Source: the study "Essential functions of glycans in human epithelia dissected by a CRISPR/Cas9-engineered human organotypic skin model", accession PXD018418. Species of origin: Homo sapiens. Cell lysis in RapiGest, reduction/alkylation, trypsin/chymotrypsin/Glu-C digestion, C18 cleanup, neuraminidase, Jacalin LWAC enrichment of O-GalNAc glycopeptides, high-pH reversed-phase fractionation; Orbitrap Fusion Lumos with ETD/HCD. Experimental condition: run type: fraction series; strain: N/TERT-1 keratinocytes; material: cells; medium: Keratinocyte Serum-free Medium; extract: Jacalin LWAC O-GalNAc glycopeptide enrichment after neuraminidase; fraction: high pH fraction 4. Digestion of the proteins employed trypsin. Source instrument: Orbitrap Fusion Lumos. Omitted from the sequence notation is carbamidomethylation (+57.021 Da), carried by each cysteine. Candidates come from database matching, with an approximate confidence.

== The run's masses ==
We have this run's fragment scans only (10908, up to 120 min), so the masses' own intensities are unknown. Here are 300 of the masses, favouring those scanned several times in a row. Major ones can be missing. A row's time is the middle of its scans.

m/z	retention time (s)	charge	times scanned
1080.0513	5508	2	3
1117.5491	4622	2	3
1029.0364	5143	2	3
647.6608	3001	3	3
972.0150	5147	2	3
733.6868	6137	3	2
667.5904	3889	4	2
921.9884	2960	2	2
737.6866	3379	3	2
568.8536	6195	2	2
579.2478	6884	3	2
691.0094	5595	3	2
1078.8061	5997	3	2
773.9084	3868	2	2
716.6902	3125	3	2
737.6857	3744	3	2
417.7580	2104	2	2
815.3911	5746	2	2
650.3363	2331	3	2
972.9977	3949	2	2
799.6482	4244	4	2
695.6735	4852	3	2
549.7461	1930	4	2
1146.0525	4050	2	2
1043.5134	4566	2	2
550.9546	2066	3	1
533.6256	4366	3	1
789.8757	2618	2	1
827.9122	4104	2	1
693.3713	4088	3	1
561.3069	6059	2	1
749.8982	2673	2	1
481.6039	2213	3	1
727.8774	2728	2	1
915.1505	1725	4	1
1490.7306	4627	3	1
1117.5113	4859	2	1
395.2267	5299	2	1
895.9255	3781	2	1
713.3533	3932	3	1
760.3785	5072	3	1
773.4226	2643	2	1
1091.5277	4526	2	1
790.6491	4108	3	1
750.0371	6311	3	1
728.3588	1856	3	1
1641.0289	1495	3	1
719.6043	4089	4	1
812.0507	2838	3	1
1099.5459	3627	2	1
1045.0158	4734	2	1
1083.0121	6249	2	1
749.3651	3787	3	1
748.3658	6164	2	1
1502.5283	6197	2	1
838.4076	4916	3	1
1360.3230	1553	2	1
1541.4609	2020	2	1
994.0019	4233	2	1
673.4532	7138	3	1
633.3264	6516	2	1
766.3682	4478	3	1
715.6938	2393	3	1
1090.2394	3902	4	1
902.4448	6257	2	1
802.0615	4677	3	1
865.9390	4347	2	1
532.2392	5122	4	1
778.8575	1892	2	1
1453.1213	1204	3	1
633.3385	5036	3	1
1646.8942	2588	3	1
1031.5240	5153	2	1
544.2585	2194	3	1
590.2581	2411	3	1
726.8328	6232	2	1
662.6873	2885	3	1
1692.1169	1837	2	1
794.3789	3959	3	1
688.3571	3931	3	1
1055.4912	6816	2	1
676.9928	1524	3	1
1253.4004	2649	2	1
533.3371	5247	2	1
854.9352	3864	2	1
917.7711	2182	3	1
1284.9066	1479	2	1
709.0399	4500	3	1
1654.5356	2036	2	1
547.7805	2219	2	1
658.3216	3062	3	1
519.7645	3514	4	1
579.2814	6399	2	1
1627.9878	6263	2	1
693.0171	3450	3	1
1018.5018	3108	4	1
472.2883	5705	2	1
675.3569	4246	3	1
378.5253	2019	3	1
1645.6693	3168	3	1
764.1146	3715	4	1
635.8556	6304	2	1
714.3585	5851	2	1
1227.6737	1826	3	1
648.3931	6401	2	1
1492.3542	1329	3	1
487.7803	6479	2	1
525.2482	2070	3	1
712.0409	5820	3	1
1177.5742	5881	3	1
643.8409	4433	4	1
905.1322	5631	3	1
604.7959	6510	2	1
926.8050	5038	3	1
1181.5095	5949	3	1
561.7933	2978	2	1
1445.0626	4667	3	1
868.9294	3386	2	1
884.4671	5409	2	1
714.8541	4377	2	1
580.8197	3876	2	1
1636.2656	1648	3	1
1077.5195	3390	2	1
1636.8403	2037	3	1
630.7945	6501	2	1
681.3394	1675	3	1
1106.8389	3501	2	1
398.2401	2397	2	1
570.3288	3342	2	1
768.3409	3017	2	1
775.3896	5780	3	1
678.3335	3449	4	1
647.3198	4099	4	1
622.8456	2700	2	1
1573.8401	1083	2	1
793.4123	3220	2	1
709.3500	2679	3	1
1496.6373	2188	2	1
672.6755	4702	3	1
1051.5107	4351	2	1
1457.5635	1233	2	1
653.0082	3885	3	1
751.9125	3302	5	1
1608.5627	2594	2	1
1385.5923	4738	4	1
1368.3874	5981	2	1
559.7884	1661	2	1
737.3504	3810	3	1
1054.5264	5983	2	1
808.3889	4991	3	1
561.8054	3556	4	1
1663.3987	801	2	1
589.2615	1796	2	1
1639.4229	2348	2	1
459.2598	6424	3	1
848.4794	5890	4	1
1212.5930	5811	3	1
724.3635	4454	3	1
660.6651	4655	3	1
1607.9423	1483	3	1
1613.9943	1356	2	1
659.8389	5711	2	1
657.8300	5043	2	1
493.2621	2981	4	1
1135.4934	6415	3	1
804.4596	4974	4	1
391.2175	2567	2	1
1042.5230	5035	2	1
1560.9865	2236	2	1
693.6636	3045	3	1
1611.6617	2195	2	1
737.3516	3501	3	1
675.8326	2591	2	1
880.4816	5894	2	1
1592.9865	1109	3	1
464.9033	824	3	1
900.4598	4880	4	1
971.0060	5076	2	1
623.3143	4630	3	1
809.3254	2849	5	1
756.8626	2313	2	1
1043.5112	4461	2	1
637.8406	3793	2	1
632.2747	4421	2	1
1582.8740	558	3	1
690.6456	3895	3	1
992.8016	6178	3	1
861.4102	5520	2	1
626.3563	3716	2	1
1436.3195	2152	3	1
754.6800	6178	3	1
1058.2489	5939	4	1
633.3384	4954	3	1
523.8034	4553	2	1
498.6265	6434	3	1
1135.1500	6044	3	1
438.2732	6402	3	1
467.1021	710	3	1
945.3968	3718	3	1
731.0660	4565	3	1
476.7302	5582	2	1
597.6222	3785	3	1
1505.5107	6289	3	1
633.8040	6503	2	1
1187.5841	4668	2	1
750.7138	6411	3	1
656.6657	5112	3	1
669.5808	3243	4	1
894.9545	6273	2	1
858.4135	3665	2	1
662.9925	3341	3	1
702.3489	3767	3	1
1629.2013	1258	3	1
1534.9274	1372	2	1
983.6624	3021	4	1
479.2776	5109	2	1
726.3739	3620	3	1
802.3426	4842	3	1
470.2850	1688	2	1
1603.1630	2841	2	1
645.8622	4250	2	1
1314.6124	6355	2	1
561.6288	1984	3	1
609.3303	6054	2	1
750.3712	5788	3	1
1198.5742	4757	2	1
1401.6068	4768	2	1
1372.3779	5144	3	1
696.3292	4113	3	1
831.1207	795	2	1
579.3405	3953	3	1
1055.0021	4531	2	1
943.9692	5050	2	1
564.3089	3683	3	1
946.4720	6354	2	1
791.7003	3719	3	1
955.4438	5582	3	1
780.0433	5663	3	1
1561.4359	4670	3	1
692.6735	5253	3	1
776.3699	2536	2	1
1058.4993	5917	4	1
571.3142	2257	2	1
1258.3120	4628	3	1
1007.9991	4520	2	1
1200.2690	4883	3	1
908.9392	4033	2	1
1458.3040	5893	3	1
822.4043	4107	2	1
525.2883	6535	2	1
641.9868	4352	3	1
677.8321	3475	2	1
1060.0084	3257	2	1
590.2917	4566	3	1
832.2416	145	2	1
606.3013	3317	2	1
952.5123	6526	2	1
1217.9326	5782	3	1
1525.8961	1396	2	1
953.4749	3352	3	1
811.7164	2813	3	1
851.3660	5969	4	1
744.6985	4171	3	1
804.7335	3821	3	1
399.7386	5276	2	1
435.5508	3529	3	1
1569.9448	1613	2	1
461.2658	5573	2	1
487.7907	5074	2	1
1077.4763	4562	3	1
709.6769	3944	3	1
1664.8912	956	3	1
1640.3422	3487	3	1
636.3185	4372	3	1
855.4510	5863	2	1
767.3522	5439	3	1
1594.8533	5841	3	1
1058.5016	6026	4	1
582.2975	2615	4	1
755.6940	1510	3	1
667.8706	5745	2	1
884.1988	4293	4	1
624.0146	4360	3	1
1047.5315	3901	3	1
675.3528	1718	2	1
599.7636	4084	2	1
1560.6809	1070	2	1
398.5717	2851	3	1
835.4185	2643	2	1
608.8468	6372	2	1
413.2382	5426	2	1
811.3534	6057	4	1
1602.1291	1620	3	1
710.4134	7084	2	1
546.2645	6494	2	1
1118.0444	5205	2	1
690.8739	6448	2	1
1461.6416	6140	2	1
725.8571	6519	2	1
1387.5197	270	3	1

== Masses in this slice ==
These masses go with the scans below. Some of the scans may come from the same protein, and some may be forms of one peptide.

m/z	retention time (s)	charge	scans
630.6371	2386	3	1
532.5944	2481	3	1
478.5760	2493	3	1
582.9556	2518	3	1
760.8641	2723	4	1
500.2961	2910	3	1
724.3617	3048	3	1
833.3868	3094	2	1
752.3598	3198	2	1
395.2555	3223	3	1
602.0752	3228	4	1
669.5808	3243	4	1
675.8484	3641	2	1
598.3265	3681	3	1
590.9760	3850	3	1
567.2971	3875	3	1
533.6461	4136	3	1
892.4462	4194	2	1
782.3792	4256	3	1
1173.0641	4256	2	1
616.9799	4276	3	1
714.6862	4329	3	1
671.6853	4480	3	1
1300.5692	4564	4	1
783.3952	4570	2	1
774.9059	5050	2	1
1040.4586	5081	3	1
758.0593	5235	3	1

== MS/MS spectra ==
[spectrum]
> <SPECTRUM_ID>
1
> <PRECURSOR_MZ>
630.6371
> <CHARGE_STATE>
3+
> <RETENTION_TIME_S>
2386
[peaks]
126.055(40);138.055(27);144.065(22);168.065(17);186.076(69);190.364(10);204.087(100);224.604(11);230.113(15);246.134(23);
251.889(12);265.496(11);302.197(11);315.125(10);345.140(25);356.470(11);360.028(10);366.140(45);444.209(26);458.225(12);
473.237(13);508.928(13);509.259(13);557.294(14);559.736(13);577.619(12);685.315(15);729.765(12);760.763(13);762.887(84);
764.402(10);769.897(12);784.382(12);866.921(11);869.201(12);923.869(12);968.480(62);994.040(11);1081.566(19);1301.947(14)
Peptide candidates: unknown

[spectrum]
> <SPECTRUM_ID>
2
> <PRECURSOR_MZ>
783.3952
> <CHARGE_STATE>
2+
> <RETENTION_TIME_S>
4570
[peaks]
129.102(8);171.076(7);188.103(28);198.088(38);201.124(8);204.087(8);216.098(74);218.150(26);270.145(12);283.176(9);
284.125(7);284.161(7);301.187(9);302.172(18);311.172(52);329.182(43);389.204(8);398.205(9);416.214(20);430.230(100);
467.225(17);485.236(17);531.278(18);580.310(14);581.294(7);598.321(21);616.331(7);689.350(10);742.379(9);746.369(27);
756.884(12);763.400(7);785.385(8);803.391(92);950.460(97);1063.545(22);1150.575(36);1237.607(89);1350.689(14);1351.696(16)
Peptide candidates:
  NTISSLFGGGTTPDAK (prob. 99%)
From: Hypoxia up-regulated protein 1 (HYOU1, Q9Y4L1)
Annotated peaks: {"y2": 218.150, "y4": 430.230, "y5": 531.278, "y7": 689.350, "y8": 746.369, "y9": 803.391, "y10": 950.460, "y11": 1063.545, "y12": 1150.575, "y13": 1237.607, "y14": 1350.689, "b2": 216.098, "b3": 329.182, "b4": 416.214, "b6": 616.331, "b7": 763.400, "y1-H2O": 129.102, "y2-NH3": 201.124, "y9-H2O": 785.385, "b2-H2O": 198.088, "b3-H2O": 311.172, "b4-H2O": 398.205, "b5-H2O": 485.236, "b6-H2O": 598.321, "a2": 188.103, "a3": 301.187, "internal PDA": 284.125, "internal TIS-H2O": 284.161, "internal TIS": 302.172, "internal TISS": 389.204, "y14+i": 1351.696}

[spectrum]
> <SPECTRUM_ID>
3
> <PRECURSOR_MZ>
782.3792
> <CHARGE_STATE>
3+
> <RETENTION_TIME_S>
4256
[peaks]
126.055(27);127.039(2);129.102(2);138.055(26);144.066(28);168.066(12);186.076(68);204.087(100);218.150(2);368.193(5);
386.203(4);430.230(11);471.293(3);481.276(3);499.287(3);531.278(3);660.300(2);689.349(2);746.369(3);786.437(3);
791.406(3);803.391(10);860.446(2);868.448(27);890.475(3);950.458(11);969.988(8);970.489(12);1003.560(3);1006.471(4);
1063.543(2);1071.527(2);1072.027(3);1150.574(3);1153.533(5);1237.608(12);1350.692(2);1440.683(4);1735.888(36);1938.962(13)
Peptide candidates:
  LGNTISSLFGGGTTPDAK plus O-linked sugar of composition HexNAc3 (+609.238 Da), site not determined (prob. 90%)
From: Hypoxia up-regulated protein 1 (HYOU1, Q9Y4L1)
Annotated peaks: {"y2": 218.150, "y4": 430.230, "y5": 531.278, "y7": 689.349, "y8": 746.369, "y9": 803.391, "y10": 950.458, "y11": 1063.543, "y12": 1150.574, "y13": 1237.608, "y14": 1350.692, "b4": 386.203, "b5": 499.287, "b8": 786.437, "y1-H2O": 129.102, "b4-H2O": 368.193, "b5-H2O": 481.276, "a5": 471.293, "oxonium HexNAc fragment": 138.055, "oxonium HexNAc fragment": 144.066, "oxonium HexNAc-2H2O": 168.066, "oxonium HexNAc-H2O": 186.076, "oxonium HexNAc": 204.087, "Y0²⁺": 868.448, "Y1²⁺": 969.988, "Y0": 1735.888, "Y1": 1938.962, "Y1²⁺+i": 970.489}

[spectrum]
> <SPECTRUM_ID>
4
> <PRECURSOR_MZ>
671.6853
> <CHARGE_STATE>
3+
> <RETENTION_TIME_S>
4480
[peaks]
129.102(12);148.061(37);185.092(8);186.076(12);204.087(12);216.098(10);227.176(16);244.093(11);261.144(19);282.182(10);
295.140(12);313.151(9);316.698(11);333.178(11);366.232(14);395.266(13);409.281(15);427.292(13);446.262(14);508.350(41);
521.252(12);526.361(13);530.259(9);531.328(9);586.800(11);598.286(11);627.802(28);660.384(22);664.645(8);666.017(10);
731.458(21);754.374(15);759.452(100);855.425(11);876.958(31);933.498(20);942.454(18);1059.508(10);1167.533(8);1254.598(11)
Peptide candidates:
  GVFRSIVPSGASTGVHEALE (prob. 90%)
From: Enolase 1 (ENO1, P00924, Saccharomyces cerevisiae), a common contaminant
Annotated peaks: {"y1": 148.061, "y2": 261.144, "y5": 598.286, "y7": 754.374, "y8": 855.425, "y9": 942.454, "y13": 1254.598, "y13²⁺": 627.802, "b6": 660.384, "b7": 759.452, "b18²⁺": 876.958, "b19²⁺": 933.498, "a2": 129.102, "a7": 731.458, "p-NH3³⁺": 666.017, "internal PS": 185.092, "internal SGA": 216.098, "internal PSGA": 313.151}

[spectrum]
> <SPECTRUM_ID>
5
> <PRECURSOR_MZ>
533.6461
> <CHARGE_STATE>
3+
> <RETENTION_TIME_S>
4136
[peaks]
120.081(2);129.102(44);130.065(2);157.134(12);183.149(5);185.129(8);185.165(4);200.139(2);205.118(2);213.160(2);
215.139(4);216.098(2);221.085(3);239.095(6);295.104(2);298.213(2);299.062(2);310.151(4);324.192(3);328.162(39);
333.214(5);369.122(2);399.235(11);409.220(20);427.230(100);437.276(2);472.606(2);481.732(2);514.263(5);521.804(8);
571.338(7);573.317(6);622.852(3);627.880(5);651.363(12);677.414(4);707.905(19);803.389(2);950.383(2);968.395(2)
Peptide candidates:
  AILGVSLAASRAAAAEK (prob. 90%)
From: Enolase 1 (ENO1, P00924, Saccharomyces cerevisiae), a common contaminant
Annotated peaks: {"y12²⁺": 573.317, "y13²⁺": 622.852, "y14²⁺": 651.363, "y15²⁺": 707.905, "b2": 185.129, "b3": 298.213, "y1-H2O": 129.102, "a2": 157.134}

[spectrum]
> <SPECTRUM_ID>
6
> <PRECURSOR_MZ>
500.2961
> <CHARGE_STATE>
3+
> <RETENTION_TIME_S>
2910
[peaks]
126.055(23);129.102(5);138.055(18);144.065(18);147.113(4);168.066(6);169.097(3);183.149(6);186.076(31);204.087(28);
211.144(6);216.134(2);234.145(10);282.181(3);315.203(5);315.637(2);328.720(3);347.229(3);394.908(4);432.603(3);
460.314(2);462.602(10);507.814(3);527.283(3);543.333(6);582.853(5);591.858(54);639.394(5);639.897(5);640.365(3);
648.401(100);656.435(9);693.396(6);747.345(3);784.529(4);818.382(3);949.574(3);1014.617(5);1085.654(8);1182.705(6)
Peptide candidates:
  LPATEKPVLLSK plus O-linked sugar of composition HexNAc1 (+203.079 Da), site not determined (prob. 90%)
From: Hypoxia up-regulated protein 1 (HYOU1, Q9Y4L1)
Annotated peaks: {"y1": 147.113, "y2": 234.145, "y3": 347.229, "y4": 460.314, "y6": 656.435, "y6²⁺": 328.720, "y7": 784.529, "y9": 1014.617, "y9²⁺": 507.814, "y10": 1085.654, "y10²⁺": 543.333, "y11": 1182.705, "y11²⁺": 591.858, "y11³⁺": 394.908, "b2": 211.144, "b3": 282.181, "b6": 640.365, "b9": 949.574, "y1-H2O": 129.102, "y2-H2O": 216.134, "y11-H2O²⁺": 582.853, "a2": 183.149, "oxonium HexNAc fragment": 138.055, "oxonium HexNAc fragment": 144.065, "oxonium HexNAc-2H2O": 168.066, "oxonium HexNAc-H2O": 186.076, "oxonium HexNAc": 204.087, "Y0³⁺": 432.603, "Y0²⁺": 648.401, "internal PA": 169.097, "internal PATEK": 527.283}

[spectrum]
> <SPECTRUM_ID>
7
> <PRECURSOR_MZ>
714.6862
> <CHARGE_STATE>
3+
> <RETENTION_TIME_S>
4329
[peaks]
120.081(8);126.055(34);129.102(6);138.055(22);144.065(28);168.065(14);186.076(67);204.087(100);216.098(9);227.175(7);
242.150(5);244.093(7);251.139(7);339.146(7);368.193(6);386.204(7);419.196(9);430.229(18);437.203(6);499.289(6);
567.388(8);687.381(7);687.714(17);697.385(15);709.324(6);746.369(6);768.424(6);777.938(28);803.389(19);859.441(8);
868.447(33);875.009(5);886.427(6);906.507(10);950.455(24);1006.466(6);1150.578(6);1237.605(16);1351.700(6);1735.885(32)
Peptide candidates:
  LGNTISSLFGGGTTPDAK, carrying O-linked sugar of composition HexNAc2 (+406.159 Da) at an undetermined site (prob. 90%)
From: Hypoxia up-regulated protein 1 (HYOU1, Q9Y4L1)
Annotated peaks: {"y4": 430.229, "y8": 746.369, "y9": 803.389, "y10": 950.455, "y12": 1150.578, "y13": 1237.605, "b4": 386.204, "b5": 499.289, "y1-H2O": 129.102, "b4-H2O": 368.193, "b8-H2O": 768.424, "oxonium HexNAc fragment": 138.055, "oxonium HexNAc fragment": 144.065, "oxonium HexNAc-2H2O": 168.065, "oxonium HexNAc-H2O": 186.076, "oxonium HexNAc": 204.087, "Y0²⁺": 868.447, "Y0": 1735.885, "internal NT": 216.098, "imm F": 120.081}

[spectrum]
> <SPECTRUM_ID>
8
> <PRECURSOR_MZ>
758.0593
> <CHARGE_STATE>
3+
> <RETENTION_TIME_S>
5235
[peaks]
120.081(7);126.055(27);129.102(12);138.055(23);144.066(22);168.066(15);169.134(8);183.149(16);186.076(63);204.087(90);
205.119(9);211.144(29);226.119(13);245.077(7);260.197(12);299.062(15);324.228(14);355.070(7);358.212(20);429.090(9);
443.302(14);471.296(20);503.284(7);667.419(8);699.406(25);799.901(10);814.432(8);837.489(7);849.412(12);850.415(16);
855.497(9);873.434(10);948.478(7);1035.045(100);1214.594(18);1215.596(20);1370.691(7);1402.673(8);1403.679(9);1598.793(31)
Peptide candidates:
  IPIFPVSTPSSEDPVAGDIK with O-linked sugar of composition HexNAc1 (+203.079 Da) (unlocalised) (prob. 90%)
From: Laminin subunit alpha-3 (LAMA3, Q16787)
Annotated peaks: {"y2": 260.197, "y5": 503.284, "y7": 699.406, "y8": 814.432, "y12": 1214.594, "y14": 1402.673, "y16": 1598.793, "y16²⁺": 799.901, "y17²⁺": 873.434, "b2": 211.144, "b3": 324.228, "b4": 471.296, "b6": 667.419, "b8": 855.497, "b13": 1370.691, "y1-H2O": 129.102, "b8-H2O": 837.489, "a2": 183.149, "a4": 443.302, "oxonium HexNAc fragment": 138.055, "oxonium HexNAc fragment": 144.066, "oxonium HexNAc-2H2O": 168.066, "oxonium HexNAc-H2O": 186.076, "oxonium HexNAc": 204.087, "Y0²⁺": 1035.045, "internal ED": 245.077, "internal PIF": 358.212, "imm F": 120.081, "y12+i": 1215.596, "y14+i": 1403.679}

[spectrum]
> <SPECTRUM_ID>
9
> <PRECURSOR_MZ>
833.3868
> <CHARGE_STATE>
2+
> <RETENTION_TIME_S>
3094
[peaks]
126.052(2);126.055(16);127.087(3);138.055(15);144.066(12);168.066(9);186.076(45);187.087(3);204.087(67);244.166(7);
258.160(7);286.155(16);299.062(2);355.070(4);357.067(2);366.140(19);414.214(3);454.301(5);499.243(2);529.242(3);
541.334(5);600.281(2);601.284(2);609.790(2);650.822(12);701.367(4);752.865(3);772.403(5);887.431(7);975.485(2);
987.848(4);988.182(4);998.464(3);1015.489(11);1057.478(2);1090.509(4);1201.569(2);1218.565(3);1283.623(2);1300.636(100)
Peptide candidates:
  VWQDACS(+365.13)PLPK (prob. 90%)
From: Laminin subunit alpha-3 (LAMA3, Q16787)
Annotated peaks: {"y2": 244.166, "y4": 454.301, "y5": 541.334, "y6": 701.367, "y7": 772.403, "y8": 887.431, "y9": 1015.489, "y10": 1201.569, "y10²⁺": 601.284, "b2": 286.155, "b3": 414.214, "b4": 529.242, "b5": 600.281, "b9": 1057.478, "y9-NH3": 998.464, "y9-H2O²⁺": 499.243, "a2": 258.160, "oxonium HexNAc fragment": 138.055, "oxonium HexNAc fragment": 144.066, "oxonium HexNAc-2H2O": 168.066, "oxonium HexNAc-H2O": 186.076, "oxonium HexNAc": 204.087, "oxonium HexHexNAc": 366.140, "Y0²⁺": 650.822, "Y0": 1300.636}

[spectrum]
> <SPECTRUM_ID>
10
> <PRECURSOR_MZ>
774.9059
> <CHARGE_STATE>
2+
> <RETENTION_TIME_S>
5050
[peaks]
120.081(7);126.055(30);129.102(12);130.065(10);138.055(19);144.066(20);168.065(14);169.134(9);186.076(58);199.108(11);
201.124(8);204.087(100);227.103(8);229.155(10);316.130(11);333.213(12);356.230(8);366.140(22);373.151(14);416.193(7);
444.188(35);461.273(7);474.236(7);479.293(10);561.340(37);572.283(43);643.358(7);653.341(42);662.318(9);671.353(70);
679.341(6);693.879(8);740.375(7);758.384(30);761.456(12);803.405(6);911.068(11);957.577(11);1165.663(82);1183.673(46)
Peptide candidates: unassigned

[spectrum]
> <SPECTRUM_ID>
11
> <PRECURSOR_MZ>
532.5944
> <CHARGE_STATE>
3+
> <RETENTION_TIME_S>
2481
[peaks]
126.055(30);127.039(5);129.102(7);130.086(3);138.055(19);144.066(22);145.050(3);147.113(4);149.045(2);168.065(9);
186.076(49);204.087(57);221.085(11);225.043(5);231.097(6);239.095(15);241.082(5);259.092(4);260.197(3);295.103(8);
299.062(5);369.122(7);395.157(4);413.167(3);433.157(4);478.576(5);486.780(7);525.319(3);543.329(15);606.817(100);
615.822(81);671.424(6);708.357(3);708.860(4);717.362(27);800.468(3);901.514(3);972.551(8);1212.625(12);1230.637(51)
Peptide candidates:
  EEAT(+365.13)EKPWLK (prob. 90%)
From: Polypeptide N-acetylgalactosaminyltransferase 6 (GALNT6, Q8NCL4)
Annotated peaks: {"y1": 147.113, "y2": 260.197, "y4": 543.329, "y5": 671.424, "y6": 800.468, "y7": 901.514, "y8": 972.551, "y8²⁺": 486.780, "b2": 259.092, "y1-H2O": 129.102, "y1-NH3": 130.086, "y4-H2O": 525.319, "b2-H2O": 241.082, "b4-H2O": 413.167, "a2": 231.097, "oxonium HexNAc fragment": 138.055, "oxonium HexNAc fragment": 144.066, "oxonium HexNAc-2H2O": 168.065, "oxonium HexNAc-H2O": 186.076, "oxonium HexNAc": 204.087, "Y1³⁺": 478.576, "Y0²⁺": 615.822, "Y1²⁺": 717.362, "Y0": 1230.637}

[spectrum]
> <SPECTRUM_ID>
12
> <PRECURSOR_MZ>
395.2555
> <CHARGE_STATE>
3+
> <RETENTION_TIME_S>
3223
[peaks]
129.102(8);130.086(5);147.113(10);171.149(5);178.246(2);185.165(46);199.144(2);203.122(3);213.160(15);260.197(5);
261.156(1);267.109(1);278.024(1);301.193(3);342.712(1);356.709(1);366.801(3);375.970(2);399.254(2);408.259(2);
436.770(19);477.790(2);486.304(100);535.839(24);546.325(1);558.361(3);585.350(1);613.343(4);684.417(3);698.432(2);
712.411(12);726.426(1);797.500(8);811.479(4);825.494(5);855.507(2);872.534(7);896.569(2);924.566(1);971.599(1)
Peptide candidates:
  LVVGLRTGQIK (prob. 99%)
From: Enolase 1 (ENO1, P00924, Saccharomyces cerevisiae), a common contaminant
Annotated peaks: {"y1": 147.113, "y2": 260.197, "y5": 546.325, "y7²⁺": 408.259, "y8": 872.534, "y8²⁺": 436.770, "y9": 971.599, "y9²⁺": 486.304, "y10²⁺": 535.839, "b2": 213.160, "b9": 924.566, "y1-H2O": 129.102, "y1-NH3": 130.086, "y6-H2O": 684.417, "y6-H2O²⁺": 342.712, "y7-H2O": 797.500, "y7-H2O²⁺": 399.254, "y8-NH3": 855.507, "y9-NH3²⁺": 477.790, "a2": 185.165, "a9": 896.569, "internal VV-CO": 171.149, "internal VV": 199.144}

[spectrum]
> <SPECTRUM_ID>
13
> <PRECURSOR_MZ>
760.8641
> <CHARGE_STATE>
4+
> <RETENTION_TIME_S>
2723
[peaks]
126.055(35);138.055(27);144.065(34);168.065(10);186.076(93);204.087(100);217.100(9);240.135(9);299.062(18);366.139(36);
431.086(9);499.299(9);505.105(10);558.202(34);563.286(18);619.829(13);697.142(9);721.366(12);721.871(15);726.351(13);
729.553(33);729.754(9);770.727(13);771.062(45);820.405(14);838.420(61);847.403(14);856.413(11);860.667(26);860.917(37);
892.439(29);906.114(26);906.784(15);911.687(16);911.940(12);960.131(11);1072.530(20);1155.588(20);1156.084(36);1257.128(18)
Peptide candidates: none found

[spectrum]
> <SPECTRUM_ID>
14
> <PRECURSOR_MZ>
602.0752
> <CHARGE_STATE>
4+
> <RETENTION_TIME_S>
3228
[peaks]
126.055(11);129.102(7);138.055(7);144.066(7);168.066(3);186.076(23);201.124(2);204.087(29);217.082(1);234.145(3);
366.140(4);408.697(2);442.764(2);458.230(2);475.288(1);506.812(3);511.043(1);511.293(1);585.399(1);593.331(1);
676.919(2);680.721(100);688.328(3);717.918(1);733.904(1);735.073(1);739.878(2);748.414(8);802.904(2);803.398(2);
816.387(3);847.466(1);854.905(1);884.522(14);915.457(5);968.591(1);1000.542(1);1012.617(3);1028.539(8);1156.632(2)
Peptide candidates:
  VERSTDQVIKPVNVGALSK with O-linked sugar of composition HexNAc1Hex1 (+365.132 Da) (unlocalised) (prob. 90%)
From: Protein-tyrosine sulfotransferase 1 (TPST1, O60507)
Annotated peaks: {"y2": 234.145, "y5": 475.288, "y9": 884.522, "y9²⁺": 442.764, "y10": 1012.617, "y10²⁺": 506.812, "y13²⁺": 676.919, "b6": 688.328, "b7": 816.387, "b7²⁺": 408.697, "b8": 915.457, "b8²⁺": 458.230, "b9": 1028.539, "b10": 1156.632, "b13²⁺": 733.904, "b16²⁺": 847.466, "y1-H2O": 129.102, "a2": 201.124, "a9": 1000.542, "oxonium HexNAc fragment": 138.055, "oxonium HexNAc fragment": 144.066, "oxonium HexNAc-2H2O": 168.066, "oxonium HexNAc-H2O": 186.076, "oxonium HexNAc": 204.087, "oxonium HexHexNAc": 366.140, "Y0³⁺": 680.721, "Y1³⁺": 748.414, "internal TD": 217.082}

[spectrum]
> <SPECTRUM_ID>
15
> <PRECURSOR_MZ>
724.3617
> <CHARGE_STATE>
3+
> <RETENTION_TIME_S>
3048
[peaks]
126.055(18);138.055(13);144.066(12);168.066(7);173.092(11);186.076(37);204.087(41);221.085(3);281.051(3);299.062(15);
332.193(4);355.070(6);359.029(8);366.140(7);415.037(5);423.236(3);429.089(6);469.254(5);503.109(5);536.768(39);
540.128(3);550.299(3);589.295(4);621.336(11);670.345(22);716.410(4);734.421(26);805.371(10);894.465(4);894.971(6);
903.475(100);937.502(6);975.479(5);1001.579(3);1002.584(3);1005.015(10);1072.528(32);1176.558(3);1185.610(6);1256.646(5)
Peptide candidates:
  TPLTHALPGLSEQEGQK plus O-linked sugar of composition HexNAc1Hex1 (+365.132 Da), site not determined (prob. 90%)
From: Glypican-1 (GPC1, P35052)
Annotated peaks: {"y3": 332.193, "y5": 589.295, "y7": 805.371, "y9": 975.479, "y10": 1072.528, "y10²⁺": 536.768, "y11": 1185.610, "y12": 1256.646, "b5": 550.299, "b6": 621.336, "b7": 734.421, "b10": 1001.579, "b7-H2O": 716.410, "oxonium HexNAc fragment": 138.055, "oxonium HexNAc fragment": 144.066, "oxonium HexNAc-2H2O": 168.066, "oxonium HexNAc-H2O": 186.076, "oxonium HexNAc": 204.087, "oxonium HexHexNAc": 366.140, "Y1³⁺": 670.345, "Y0²⁺": 903.475, "Y1²⁺": 1005.015, "internal LTHA": 423.236, "b10+i": 1002.584}

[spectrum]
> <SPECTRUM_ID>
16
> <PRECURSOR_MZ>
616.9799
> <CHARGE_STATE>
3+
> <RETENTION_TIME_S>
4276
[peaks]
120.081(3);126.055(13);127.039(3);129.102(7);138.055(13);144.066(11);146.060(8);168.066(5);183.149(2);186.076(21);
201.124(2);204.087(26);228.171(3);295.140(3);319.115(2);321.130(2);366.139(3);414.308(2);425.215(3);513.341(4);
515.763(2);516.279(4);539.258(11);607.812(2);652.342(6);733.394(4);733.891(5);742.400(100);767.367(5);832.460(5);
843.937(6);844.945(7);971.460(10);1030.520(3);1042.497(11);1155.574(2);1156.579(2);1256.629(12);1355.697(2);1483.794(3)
Peptide candidates:
  KVTIAGFDLNSYR and O-linked sugar of composition HexNAc1Hex1 (+365.132 Da), position not fixed by the fragments (prob. 90%)
From: Protein-tyrosine sulfotransferase 1 (TPST1, O60507)
Annotated peaks: {"y3": 425.215, "y4": 539.258, "y5": 652.342, "y6": 767.367, "y8": 971.460, "y9": 1042.497, "y10": 1155.574, "y11": 1256.629, "y12": 1355.697, "b2": 228.171, "b5": 513.341, "b8": 832.460, "oxonium HexNAc fragment": 138.055, "oxonium HexNAc fragment": 144.066, "oxonium HexNAc-2H2O": 168.066, "oxonium HexNAc-H2O": 186.076, "oxonium HexNAc": 204.087, "oxonium HexHexNAc": 366.139, "Y0²⁺": 742.400, "Y1²⁺": 843.937, "Y0": 1483.794, "internal VT": 201.124, "imm F": 120.081, "y10+i": 1156.579}

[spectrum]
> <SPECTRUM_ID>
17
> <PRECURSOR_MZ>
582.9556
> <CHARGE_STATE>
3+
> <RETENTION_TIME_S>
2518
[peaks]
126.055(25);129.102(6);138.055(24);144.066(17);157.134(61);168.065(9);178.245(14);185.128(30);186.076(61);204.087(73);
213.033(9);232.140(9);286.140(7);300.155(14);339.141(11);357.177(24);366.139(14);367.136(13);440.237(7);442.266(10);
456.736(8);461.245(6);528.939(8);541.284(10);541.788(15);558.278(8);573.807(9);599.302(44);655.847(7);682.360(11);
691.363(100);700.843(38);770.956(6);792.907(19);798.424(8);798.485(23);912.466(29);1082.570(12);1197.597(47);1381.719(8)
Peptide candidates:
  ALDGINSGITHAGR with O-linked sugar of composition HexNAc1Hex1 (+365.132 Da) (unlocalised) (prob. 90%)
From: Suprabasin (SBSN, Q6UWP8)
Annotated peaks: {"y2": 232.140, "y4": 440.237, "y5": 541.284, "y8": 798.424, "y9": 912.466, "y9²⁺": 456.736, "y11": 1082.570, "y11²⁺": 541.788, "y12": 1197.597, "y12²⁺": 599.302, "y13²⁺": 655.847, "b2": 185.128, "b3": 300.155, "b4": 357.177, "a2": 157.134, "oxonium HexNAc fragment": 138.055, "oxonium HexNAc fragment": 144.066, "oxonium HexNAc-2H2O": 168.065, "oxonium HexNAc-H2O": 186.076, "oxonium HexNAc": 204.087, "oxonium HexHexNAc": 366.139, "Y0³⁺": 461.245, "Y1³⁺": 528.939, "Y0²⁺": 691.363, "Y1²⁺": 792.907, "Y0": 1381.719, "internal LDG": 286.140}

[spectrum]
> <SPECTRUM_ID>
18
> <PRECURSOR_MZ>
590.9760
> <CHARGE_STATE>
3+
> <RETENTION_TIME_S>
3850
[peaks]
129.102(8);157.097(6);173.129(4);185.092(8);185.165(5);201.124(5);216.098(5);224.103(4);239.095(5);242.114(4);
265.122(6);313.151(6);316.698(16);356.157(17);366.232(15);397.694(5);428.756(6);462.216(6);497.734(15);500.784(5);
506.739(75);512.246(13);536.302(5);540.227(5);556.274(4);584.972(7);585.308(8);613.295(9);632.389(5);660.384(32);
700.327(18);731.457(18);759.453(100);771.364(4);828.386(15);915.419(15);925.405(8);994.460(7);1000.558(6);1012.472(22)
Against scan 4, this peptide measures about 242.13 Da lighter. Shared peaks include that scan's b6 and b7. Moved by the same mass: that scan's y5 to 356.157 (y3 here), y7 to 512.246 (y5 here), y8 to 613.295 (y6 here), y9 to 700.327 (y7 here), y13 to 1012.472 (y11 here).
Peptide candidates:
  GVFRSIVPSGASTGVHEA (prob. 99%)
From: Enolase 1 (ENO1, P00924, Saccharomyces cerevisiae), a common contaminant
Annotated peaks: {"y3": 356.157, "y5": 512.246, "y6": 613.295, "y7": 700.327, "y8": 771.364, "y9": 828.386, "y10": 915.419, "y11": 1012.472, "y11²⁺": 506.739, "y12²⁺": 556.274, "b2": 157.097, "b6": 660.384, "b7": 759.453, "b8²⁺": 428.756, "b10": 1000.558, "b10²⁺": 500.784, "b11²⁺": 536.302, "y11-H2O": 994.460, "y11-H2O²⁺": 497.734, "a2": 129.102, "a6": 632.389, "a7": 731.457, "p-H2O³⁺": 584.972, "internal SI-CO": 173.129, "internal PS": 185.092, "internal SI": 201.124, "internal SGA": 216.098, "internal PSG-H2O": 224.103, "internal PSG": 242.114, "internal PSGA": 313.151, "p-H2O³⁺+i": 585.308}

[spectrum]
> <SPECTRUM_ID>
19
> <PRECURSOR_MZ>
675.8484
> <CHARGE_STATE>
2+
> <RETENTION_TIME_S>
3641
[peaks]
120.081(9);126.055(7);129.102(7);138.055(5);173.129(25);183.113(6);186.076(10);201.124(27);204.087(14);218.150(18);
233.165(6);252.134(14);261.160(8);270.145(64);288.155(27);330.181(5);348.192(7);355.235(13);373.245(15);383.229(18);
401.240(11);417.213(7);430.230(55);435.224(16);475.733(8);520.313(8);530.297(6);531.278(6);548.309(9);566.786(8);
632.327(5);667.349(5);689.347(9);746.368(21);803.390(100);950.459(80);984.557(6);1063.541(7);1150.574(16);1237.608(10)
Compared with scan 2, this peptide measures about 215.09 Da lighter. The peaks in common include scan 2's y5, y7, y8, y9, y10, y11, y12 and y13. Moved by the same mass: that scan's b4 to 201.124 (b2 here), b6 to 401.240 (b4 here), b7 to 548.309 (b5 here).
Peptide candidates:
  ISSLFGGGTTPDAK (prob. 99%)
From: Hypoxia up-regulated protein 1 (HYOU1, Q9Y4L1)
Annotated peaks: {"y2": 218.150, "y4": 430.230, "y5": 531.278, "y6": 632.327, "y7": 689.347, "y8": 746.368, "y9": 803.390, "y10": 950.459, "y10²⁺": 475.733, "y11": 1063.541, "y12": 1150.574, "y13": 1237.608, "b2": 201.124, "b3": 288.155, "b4": 401.240, "b5": 548.309, "y1-H2O": 129.102, "y12-H2O²⁺": 566.786, "b2-H2O": 183.113, "b3-H2O": 270.145, "b4-H2O": 383.229, "b5-H2O": 530.297, "a2": 173.129, "a4": 373.245, "a5": 520.313, "internal LF-CO": 233.165, "internal LF": 261.160, "internal SLF-H2O": 330.181, "internal SLF": 348.192, "internal SSLF": 435.224, "imm F": 120.081}

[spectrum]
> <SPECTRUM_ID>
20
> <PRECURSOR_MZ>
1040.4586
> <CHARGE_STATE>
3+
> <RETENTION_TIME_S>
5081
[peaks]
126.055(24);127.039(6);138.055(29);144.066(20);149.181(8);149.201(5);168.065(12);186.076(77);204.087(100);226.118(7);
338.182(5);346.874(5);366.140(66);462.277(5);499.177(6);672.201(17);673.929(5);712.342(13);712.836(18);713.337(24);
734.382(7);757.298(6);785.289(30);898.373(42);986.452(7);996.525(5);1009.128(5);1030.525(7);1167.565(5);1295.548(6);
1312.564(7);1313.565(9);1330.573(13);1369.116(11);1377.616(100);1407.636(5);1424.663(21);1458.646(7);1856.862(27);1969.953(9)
Peptide candidates: no confident match

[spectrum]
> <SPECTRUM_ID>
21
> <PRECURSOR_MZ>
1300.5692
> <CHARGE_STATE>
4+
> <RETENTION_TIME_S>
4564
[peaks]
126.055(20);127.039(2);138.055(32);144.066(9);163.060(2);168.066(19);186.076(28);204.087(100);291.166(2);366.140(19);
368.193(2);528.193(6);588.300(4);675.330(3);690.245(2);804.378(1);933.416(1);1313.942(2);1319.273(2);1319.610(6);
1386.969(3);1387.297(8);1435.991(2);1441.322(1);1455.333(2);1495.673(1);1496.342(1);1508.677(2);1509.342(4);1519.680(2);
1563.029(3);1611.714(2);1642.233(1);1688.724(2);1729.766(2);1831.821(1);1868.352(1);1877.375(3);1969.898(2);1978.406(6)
Peptide candidates: unknown

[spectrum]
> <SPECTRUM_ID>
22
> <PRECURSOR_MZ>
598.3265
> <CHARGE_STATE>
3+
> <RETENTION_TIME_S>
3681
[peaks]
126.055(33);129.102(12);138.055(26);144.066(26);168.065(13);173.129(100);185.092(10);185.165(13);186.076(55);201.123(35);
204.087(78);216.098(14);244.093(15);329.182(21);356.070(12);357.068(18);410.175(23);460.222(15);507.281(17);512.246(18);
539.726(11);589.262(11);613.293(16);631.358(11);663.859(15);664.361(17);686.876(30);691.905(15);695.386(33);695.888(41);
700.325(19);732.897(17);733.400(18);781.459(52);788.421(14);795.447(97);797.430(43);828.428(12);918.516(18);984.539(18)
Peptide candidates: unassigned

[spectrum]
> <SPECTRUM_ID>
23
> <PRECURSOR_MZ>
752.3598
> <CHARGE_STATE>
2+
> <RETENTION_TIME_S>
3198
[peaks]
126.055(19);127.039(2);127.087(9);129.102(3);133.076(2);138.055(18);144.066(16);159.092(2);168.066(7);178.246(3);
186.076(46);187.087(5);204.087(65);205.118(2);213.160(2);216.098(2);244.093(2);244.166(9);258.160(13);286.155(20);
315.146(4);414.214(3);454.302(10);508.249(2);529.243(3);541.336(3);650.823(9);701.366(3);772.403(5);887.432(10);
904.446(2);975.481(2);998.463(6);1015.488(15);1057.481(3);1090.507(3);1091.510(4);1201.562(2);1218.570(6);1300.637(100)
Peptide candidates:
  VWQDACS(+203.08)PLPK (prob. 90%)
From: Laminin subunit alpha-3 (LAMA3, Q16787)
Annotated peaks: {"y2": 244.166, "y4": 454.302, "y5": 541.336, "y6": 701.366, "y7": 772.403, "y8": 887.432, "y9": 1015.488, "y9²⁺": 508.249, "y10": 1201.562, "b2": 286.155, "b3": 414.214, "b4": 529.243, "b9": 1057.481, "y1-H2O": 129.102, "y9-NH3": 998.463, "a2": 258.160, "oxonium HexNAc fragment": 138.055, "oxonium HexNAc fragment": 144.066, "oxonium HexNAc-2H2O": 168.066, "oxonium HexNAc-H2O": 186.076, "oxonium HexNAc": 204.087, "Y0²⁺": 650.823, "Y0": 1300.637, "internal QD-CO": 216.098, "internal QD": 244.093, "internal WQ": 315.146, "imm W": 159.092}

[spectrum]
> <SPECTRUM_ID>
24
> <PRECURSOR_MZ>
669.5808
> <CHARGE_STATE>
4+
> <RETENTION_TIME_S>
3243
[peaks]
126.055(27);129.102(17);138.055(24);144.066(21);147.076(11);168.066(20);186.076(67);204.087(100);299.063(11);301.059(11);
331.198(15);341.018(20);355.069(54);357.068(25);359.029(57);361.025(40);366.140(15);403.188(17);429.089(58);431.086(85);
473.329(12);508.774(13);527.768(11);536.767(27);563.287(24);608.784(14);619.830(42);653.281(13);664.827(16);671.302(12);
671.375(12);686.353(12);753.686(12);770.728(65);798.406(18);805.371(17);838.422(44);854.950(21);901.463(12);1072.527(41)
Peptide candidates: unknown

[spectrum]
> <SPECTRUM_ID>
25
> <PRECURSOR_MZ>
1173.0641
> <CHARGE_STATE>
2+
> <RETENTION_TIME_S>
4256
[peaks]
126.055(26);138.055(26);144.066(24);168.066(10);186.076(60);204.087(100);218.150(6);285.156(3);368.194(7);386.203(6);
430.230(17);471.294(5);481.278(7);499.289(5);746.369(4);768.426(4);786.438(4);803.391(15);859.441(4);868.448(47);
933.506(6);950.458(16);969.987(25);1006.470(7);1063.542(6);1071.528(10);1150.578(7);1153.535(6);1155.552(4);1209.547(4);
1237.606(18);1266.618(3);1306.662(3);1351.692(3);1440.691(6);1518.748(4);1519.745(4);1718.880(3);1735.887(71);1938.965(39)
Peptide candidates:
  LGNTISSLFGGGTTPDAK with O-linked sugar of composition HexNAc3 (+609.238 Da); the site is not settled (prob. 90%)
From: Hypoxia up-regulated protein 1 (HYOU1, Q9Y4L1)
Annotated peaks: {"y2": 218.150, "y4": 430.230, "y8": 746.369, "y9": 803.391, "y10": 950.458, "y11": 1063.542, "y12": 1150.578, "y13": 1237.606, "b3": 285.156, "b4": 386.203, "b5": 499.289, "b8": 786.438, "b9": 933.506, "b14": 1306.662, "b16": 1518.748, "b4-H2O": 368.194, "b5-H2O": 481.278, "b8-H2O": 768.426, "a5": 471.294, "oxonium HexNAc fragment": 138.055, "oxonium HexNAc fragment": 144.066, "oxonium HexNAc-2H2O": 168.066, "oxonium HexNAc-H2O": 186.076, "oxonium HexNAc": 204.087, "Y0²⁺": 868.448, "Y1²⁺": 969.987, "Y0": 1735.887, "Y1": 1938.965, "b16+i": 1519.745}

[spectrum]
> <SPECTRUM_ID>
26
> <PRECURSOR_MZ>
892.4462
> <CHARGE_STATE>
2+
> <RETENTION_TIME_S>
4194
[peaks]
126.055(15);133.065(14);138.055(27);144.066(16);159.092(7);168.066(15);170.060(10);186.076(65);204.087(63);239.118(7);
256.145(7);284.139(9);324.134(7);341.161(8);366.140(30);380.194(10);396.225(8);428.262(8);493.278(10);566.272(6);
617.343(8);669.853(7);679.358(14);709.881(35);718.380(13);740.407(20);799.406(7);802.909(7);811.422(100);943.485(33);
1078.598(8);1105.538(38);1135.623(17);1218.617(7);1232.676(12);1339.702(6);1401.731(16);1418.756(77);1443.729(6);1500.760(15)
Peptide candidates:
  WPGPGALPGAS(+365.13)PGVR (prob. 90%)
From: Glucoside xylosyltransferase 2 (GXYLT2, A0PJZ3)
Annotated peaks: {"y4": 428.262, "y8": 740.407, "y12": 1078.598, "y13": 1135.623, "y14": 1232.676, "b2": 284.139, "b3": 341.161, "b6": 566.272, "b7": 679.358, "a2": 256.145, "oxonium HexNAc fragment": 138.055, "oxonium HexNAc fragment": 144.066, "oxonium HexNAc-2H2O": 168.066, "oxonium HexNAc-H2O": 186.076, "oxonium HexNAc": 204.087, "oxonium HexHexNAc": 366.140, "Y0²⁺": 709.881, "Y1²⁺": 811.422, "Y0": 1418.756, "internal PGPGA": 380.194, "internal PGPGAL": 493.278, "imm W": 159.092}

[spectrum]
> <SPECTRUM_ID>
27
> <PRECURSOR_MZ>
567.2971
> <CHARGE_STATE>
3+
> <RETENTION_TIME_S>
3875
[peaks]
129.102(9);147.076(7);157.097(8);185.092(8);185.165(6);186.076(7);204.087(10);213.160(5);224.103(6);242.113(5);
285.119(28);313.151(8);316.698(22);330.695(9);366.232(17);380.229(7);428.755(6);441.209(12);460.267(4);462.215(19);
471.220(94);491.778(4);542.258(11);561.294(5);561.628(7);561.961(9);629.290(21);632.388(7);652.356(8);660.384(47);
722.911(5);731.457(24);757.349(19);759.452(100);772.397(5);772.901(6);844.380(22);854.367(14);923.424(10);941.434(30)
Compared with scan 18, the neutral mass is about 71.04 Da lighter. Shared peaks include that scan's b2, b6, b7 and b8²⁺. Shifted by that mass: that scan's y3 to 285.119 (y2 here), y5 to 441.209 (y4 here), y6 to 542.258 (y5 here), y7 to 629.290 (y6 here), y9 to 757.349 (y8 here).
Peptide candidates:
  GVFRSIVPSGASTGVHE (prob. 99%)
From: Enolase 1 (ENO1, P00924, Saccharomyces cerevisiae), a common contaminant
Annotated peaks: {"y2": 285.119, "y4": 441.209, "y5": 542.258, "y6": 629.290, "y8": 757.349, "y9": 844.380, "y10": 941.434, "y10²⁺": 471.220, "y15²⁺": 772.397, "b2": 157.097, "b4": 460.267, "b6": 660.384, "b6²⁺": 330.695, "b7": 759.452, "b7²⁺": 380.229, "b8²⁺": 428.755, "y10-H2O": 923.424, "y10-H2O²⁺": 462.215, "b10-H2O²⁺": 491.778, "a2": 129.102, "a6": 632.388, "a7": 731.457, "p-H2O³⁺": 561.294, "p-NH3³⁺": 561.628, "internal PS": 185.092, "internal IV-CO": 185.165, "internal IV": 213.160, "internal PSG-H2O": 224.103, "internal PSG": 242.113, "internal PSGA": 313.151, "p-NH3³⁺+i": 561.961, "y15²⁺+i": 772.901}

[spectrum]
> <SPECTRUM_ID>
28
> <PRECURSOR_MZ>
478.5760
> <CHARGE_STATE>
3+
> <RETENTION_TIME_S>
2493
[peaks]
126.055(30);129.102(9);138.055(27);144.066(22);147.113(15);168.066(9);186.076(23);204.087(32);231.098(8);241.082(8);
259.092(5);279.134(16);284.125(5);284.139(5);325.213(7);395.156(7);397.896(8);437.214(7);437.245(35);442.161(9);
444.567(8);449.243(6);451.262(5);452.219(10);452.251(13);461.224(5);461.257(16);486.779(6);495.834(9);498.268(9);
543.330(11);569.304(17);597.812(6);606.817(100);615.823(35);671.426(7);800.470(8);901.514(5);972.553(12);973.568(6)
Peptide candidates:
  EEAT(+203.08)EKPWLK (prob. 90%)
From: Polypeptide N-acetylgalactosaminyltransferase 6 (GALNT6, Q8NCL4)
Annotated peaks: {"y1": 147.113, "y4": 543.330, "y5": 671.426, "y6": 800.470, "y7": 901.514, "y7²⁺": 451.262, "y8": 972.553, "y8²⁺": 486.779, "b2": 259.092, "y1-H2O": 129.102, "b2-H2O": 241.082, "a2": 231.098, "oxonium HexNAc fragment": 138.055, "oxonium HexNAc fragment": 144.066, "oxonium HexNAc-2H2O": 168.066, "oxonium HexNAc-H2O": 186.076, "oxonium HexNAc": 204.087, "Y0²⁺": 615.823, "internal PW": 284.139}

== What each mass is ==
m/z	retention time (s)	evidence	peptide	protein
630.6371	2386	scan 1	unlabelled	-
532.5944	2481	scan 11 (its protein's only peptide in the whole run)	EEAT(+365.13)EKPWLK	GALNT6 (rests on one peptide)
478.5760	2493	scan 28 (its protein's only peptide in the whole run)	EEAT(+203.08)EKPWLK	GALNT6 (rests on one peptide)
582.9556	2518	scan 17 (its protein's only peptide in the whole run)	ALDGINSGITHAGR with O-linked sugar of composition HexNAc1Hex1 (+365.132 Da); the site is not settled	SBSN (rests on one peptide)
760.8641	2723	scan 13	unlabelled	-
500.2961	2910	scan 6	LPATEKPVLLSK and O-linked sugar of composition HexNAc1 (+203.079 Da), position not fixed by the fragments	HYOU1
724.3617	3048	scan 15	TPLTHALPGLSEQEGQK with O-linked sugar of composition HexNAc1Hex1 (+365.132 Da); the site is not settled	GPC1
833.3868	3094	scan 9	VWQDACS(+365.13)PLPK	LAMA3
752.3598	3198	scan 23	VWQDACS(+203.08)PLPK	LAMA3
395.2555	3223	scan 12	LVVGLRTGQIK	ENO1 of Saccharomyces cerevisiae, a contaminant
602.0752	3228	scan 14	VERSTDQVIKPVNVGALSK with O-linked sugar of composition HexNAc1Hex1 (+365.132 Da) (unlocalised)	TPST1
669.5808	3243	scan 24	unlabelled	-
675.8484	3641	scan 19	ISSLFGGGTTPDAK	HYOU1
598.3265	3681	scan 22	unlabelled	-
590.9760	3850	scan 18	GVFRSIVPSGASTGVHEA	ENO1 of Saccharomyces cerevisiae, a contaminant
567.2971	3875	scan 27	GVFRSIVPSGASTGVHE	ENO1 of Saccharomyces cerevisiae, a contaminant
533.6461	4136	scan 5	AILGVSLAASRAAAAEK	ENO1 of Saccharomyces cerevisiae, a contaminant
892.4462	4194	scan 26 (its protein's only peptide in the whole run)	WPGPGALPGAS(+365.13)PGVR	GXYLT2 (rests on one peptide)
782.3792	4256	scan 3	LGNTISSLFGGGTTPDAK + O-linked sugar of composition HexNAc3 (+609.238 Da) (site open)	HYOU1
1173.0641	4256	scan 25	LGNTISSLFGGGTTPDAK plus O-linked sugar of composition HexNAc3 (+609.238 Da), site not determined	HYOU1
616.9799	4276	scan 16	KVTIAGFDLNSYR with O-linked sugar of composition HexNAc1Hex1 (+365.132 Da) (unlocalised)	TPST1
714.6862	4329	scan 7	LGNTISSLFGGGTTPDAK, carrying O-linked sugar of composition HexNAc2 (+406.159 Da) at an undetermined site	HYOU1
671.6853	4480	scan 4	GVFRSIVPSGASTGVHEALE	ENO1 of Saccharomyces cerevisiae, a contaminant
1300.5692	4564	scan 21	unlabelled	-
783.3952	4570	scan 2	NTISSLFGGGTTPDAK	HYOU1
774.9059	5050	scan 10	unlabelled	-
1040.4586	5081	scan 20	unlabelled	-
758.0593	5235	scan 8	IPIFPVSTPSSEDPVAGDIK plus O-linked sugar of composition HexNAc1 (+203.079 Da), site not determined	LAMA3

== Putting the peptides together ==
- Scans 2, 3, 6, 7, 19 and 25: 4 peptides of Hypoxia up-regulated protein 1 (HYOU1, Q9Y4L1). These scans cover residues 577-594 and 878-889 of its 999 residues.
- Scans 4, 5, 12, 18 and 27: 5 peptides of Enolase 1 (ENO1, P00924, Saccharomyces cerevisiae), a common contaminant. These scans cover residues 29-48, 110-126 and 387-397 of its 437 residues.
- Scans 8, 9 and 23: 2 peptides of Laminin subunit alpha-3 (LAMA3, Q16787). These scans cover residues 470-489 and 2969-2979 of its 3333 residues.
- Scans 14 and 16: 2 peptides of Protein-tyrosine sulfotransferase 1 (TPST1, O60507). These scans cover residues 197-209 and 283-301 of its 370 residues.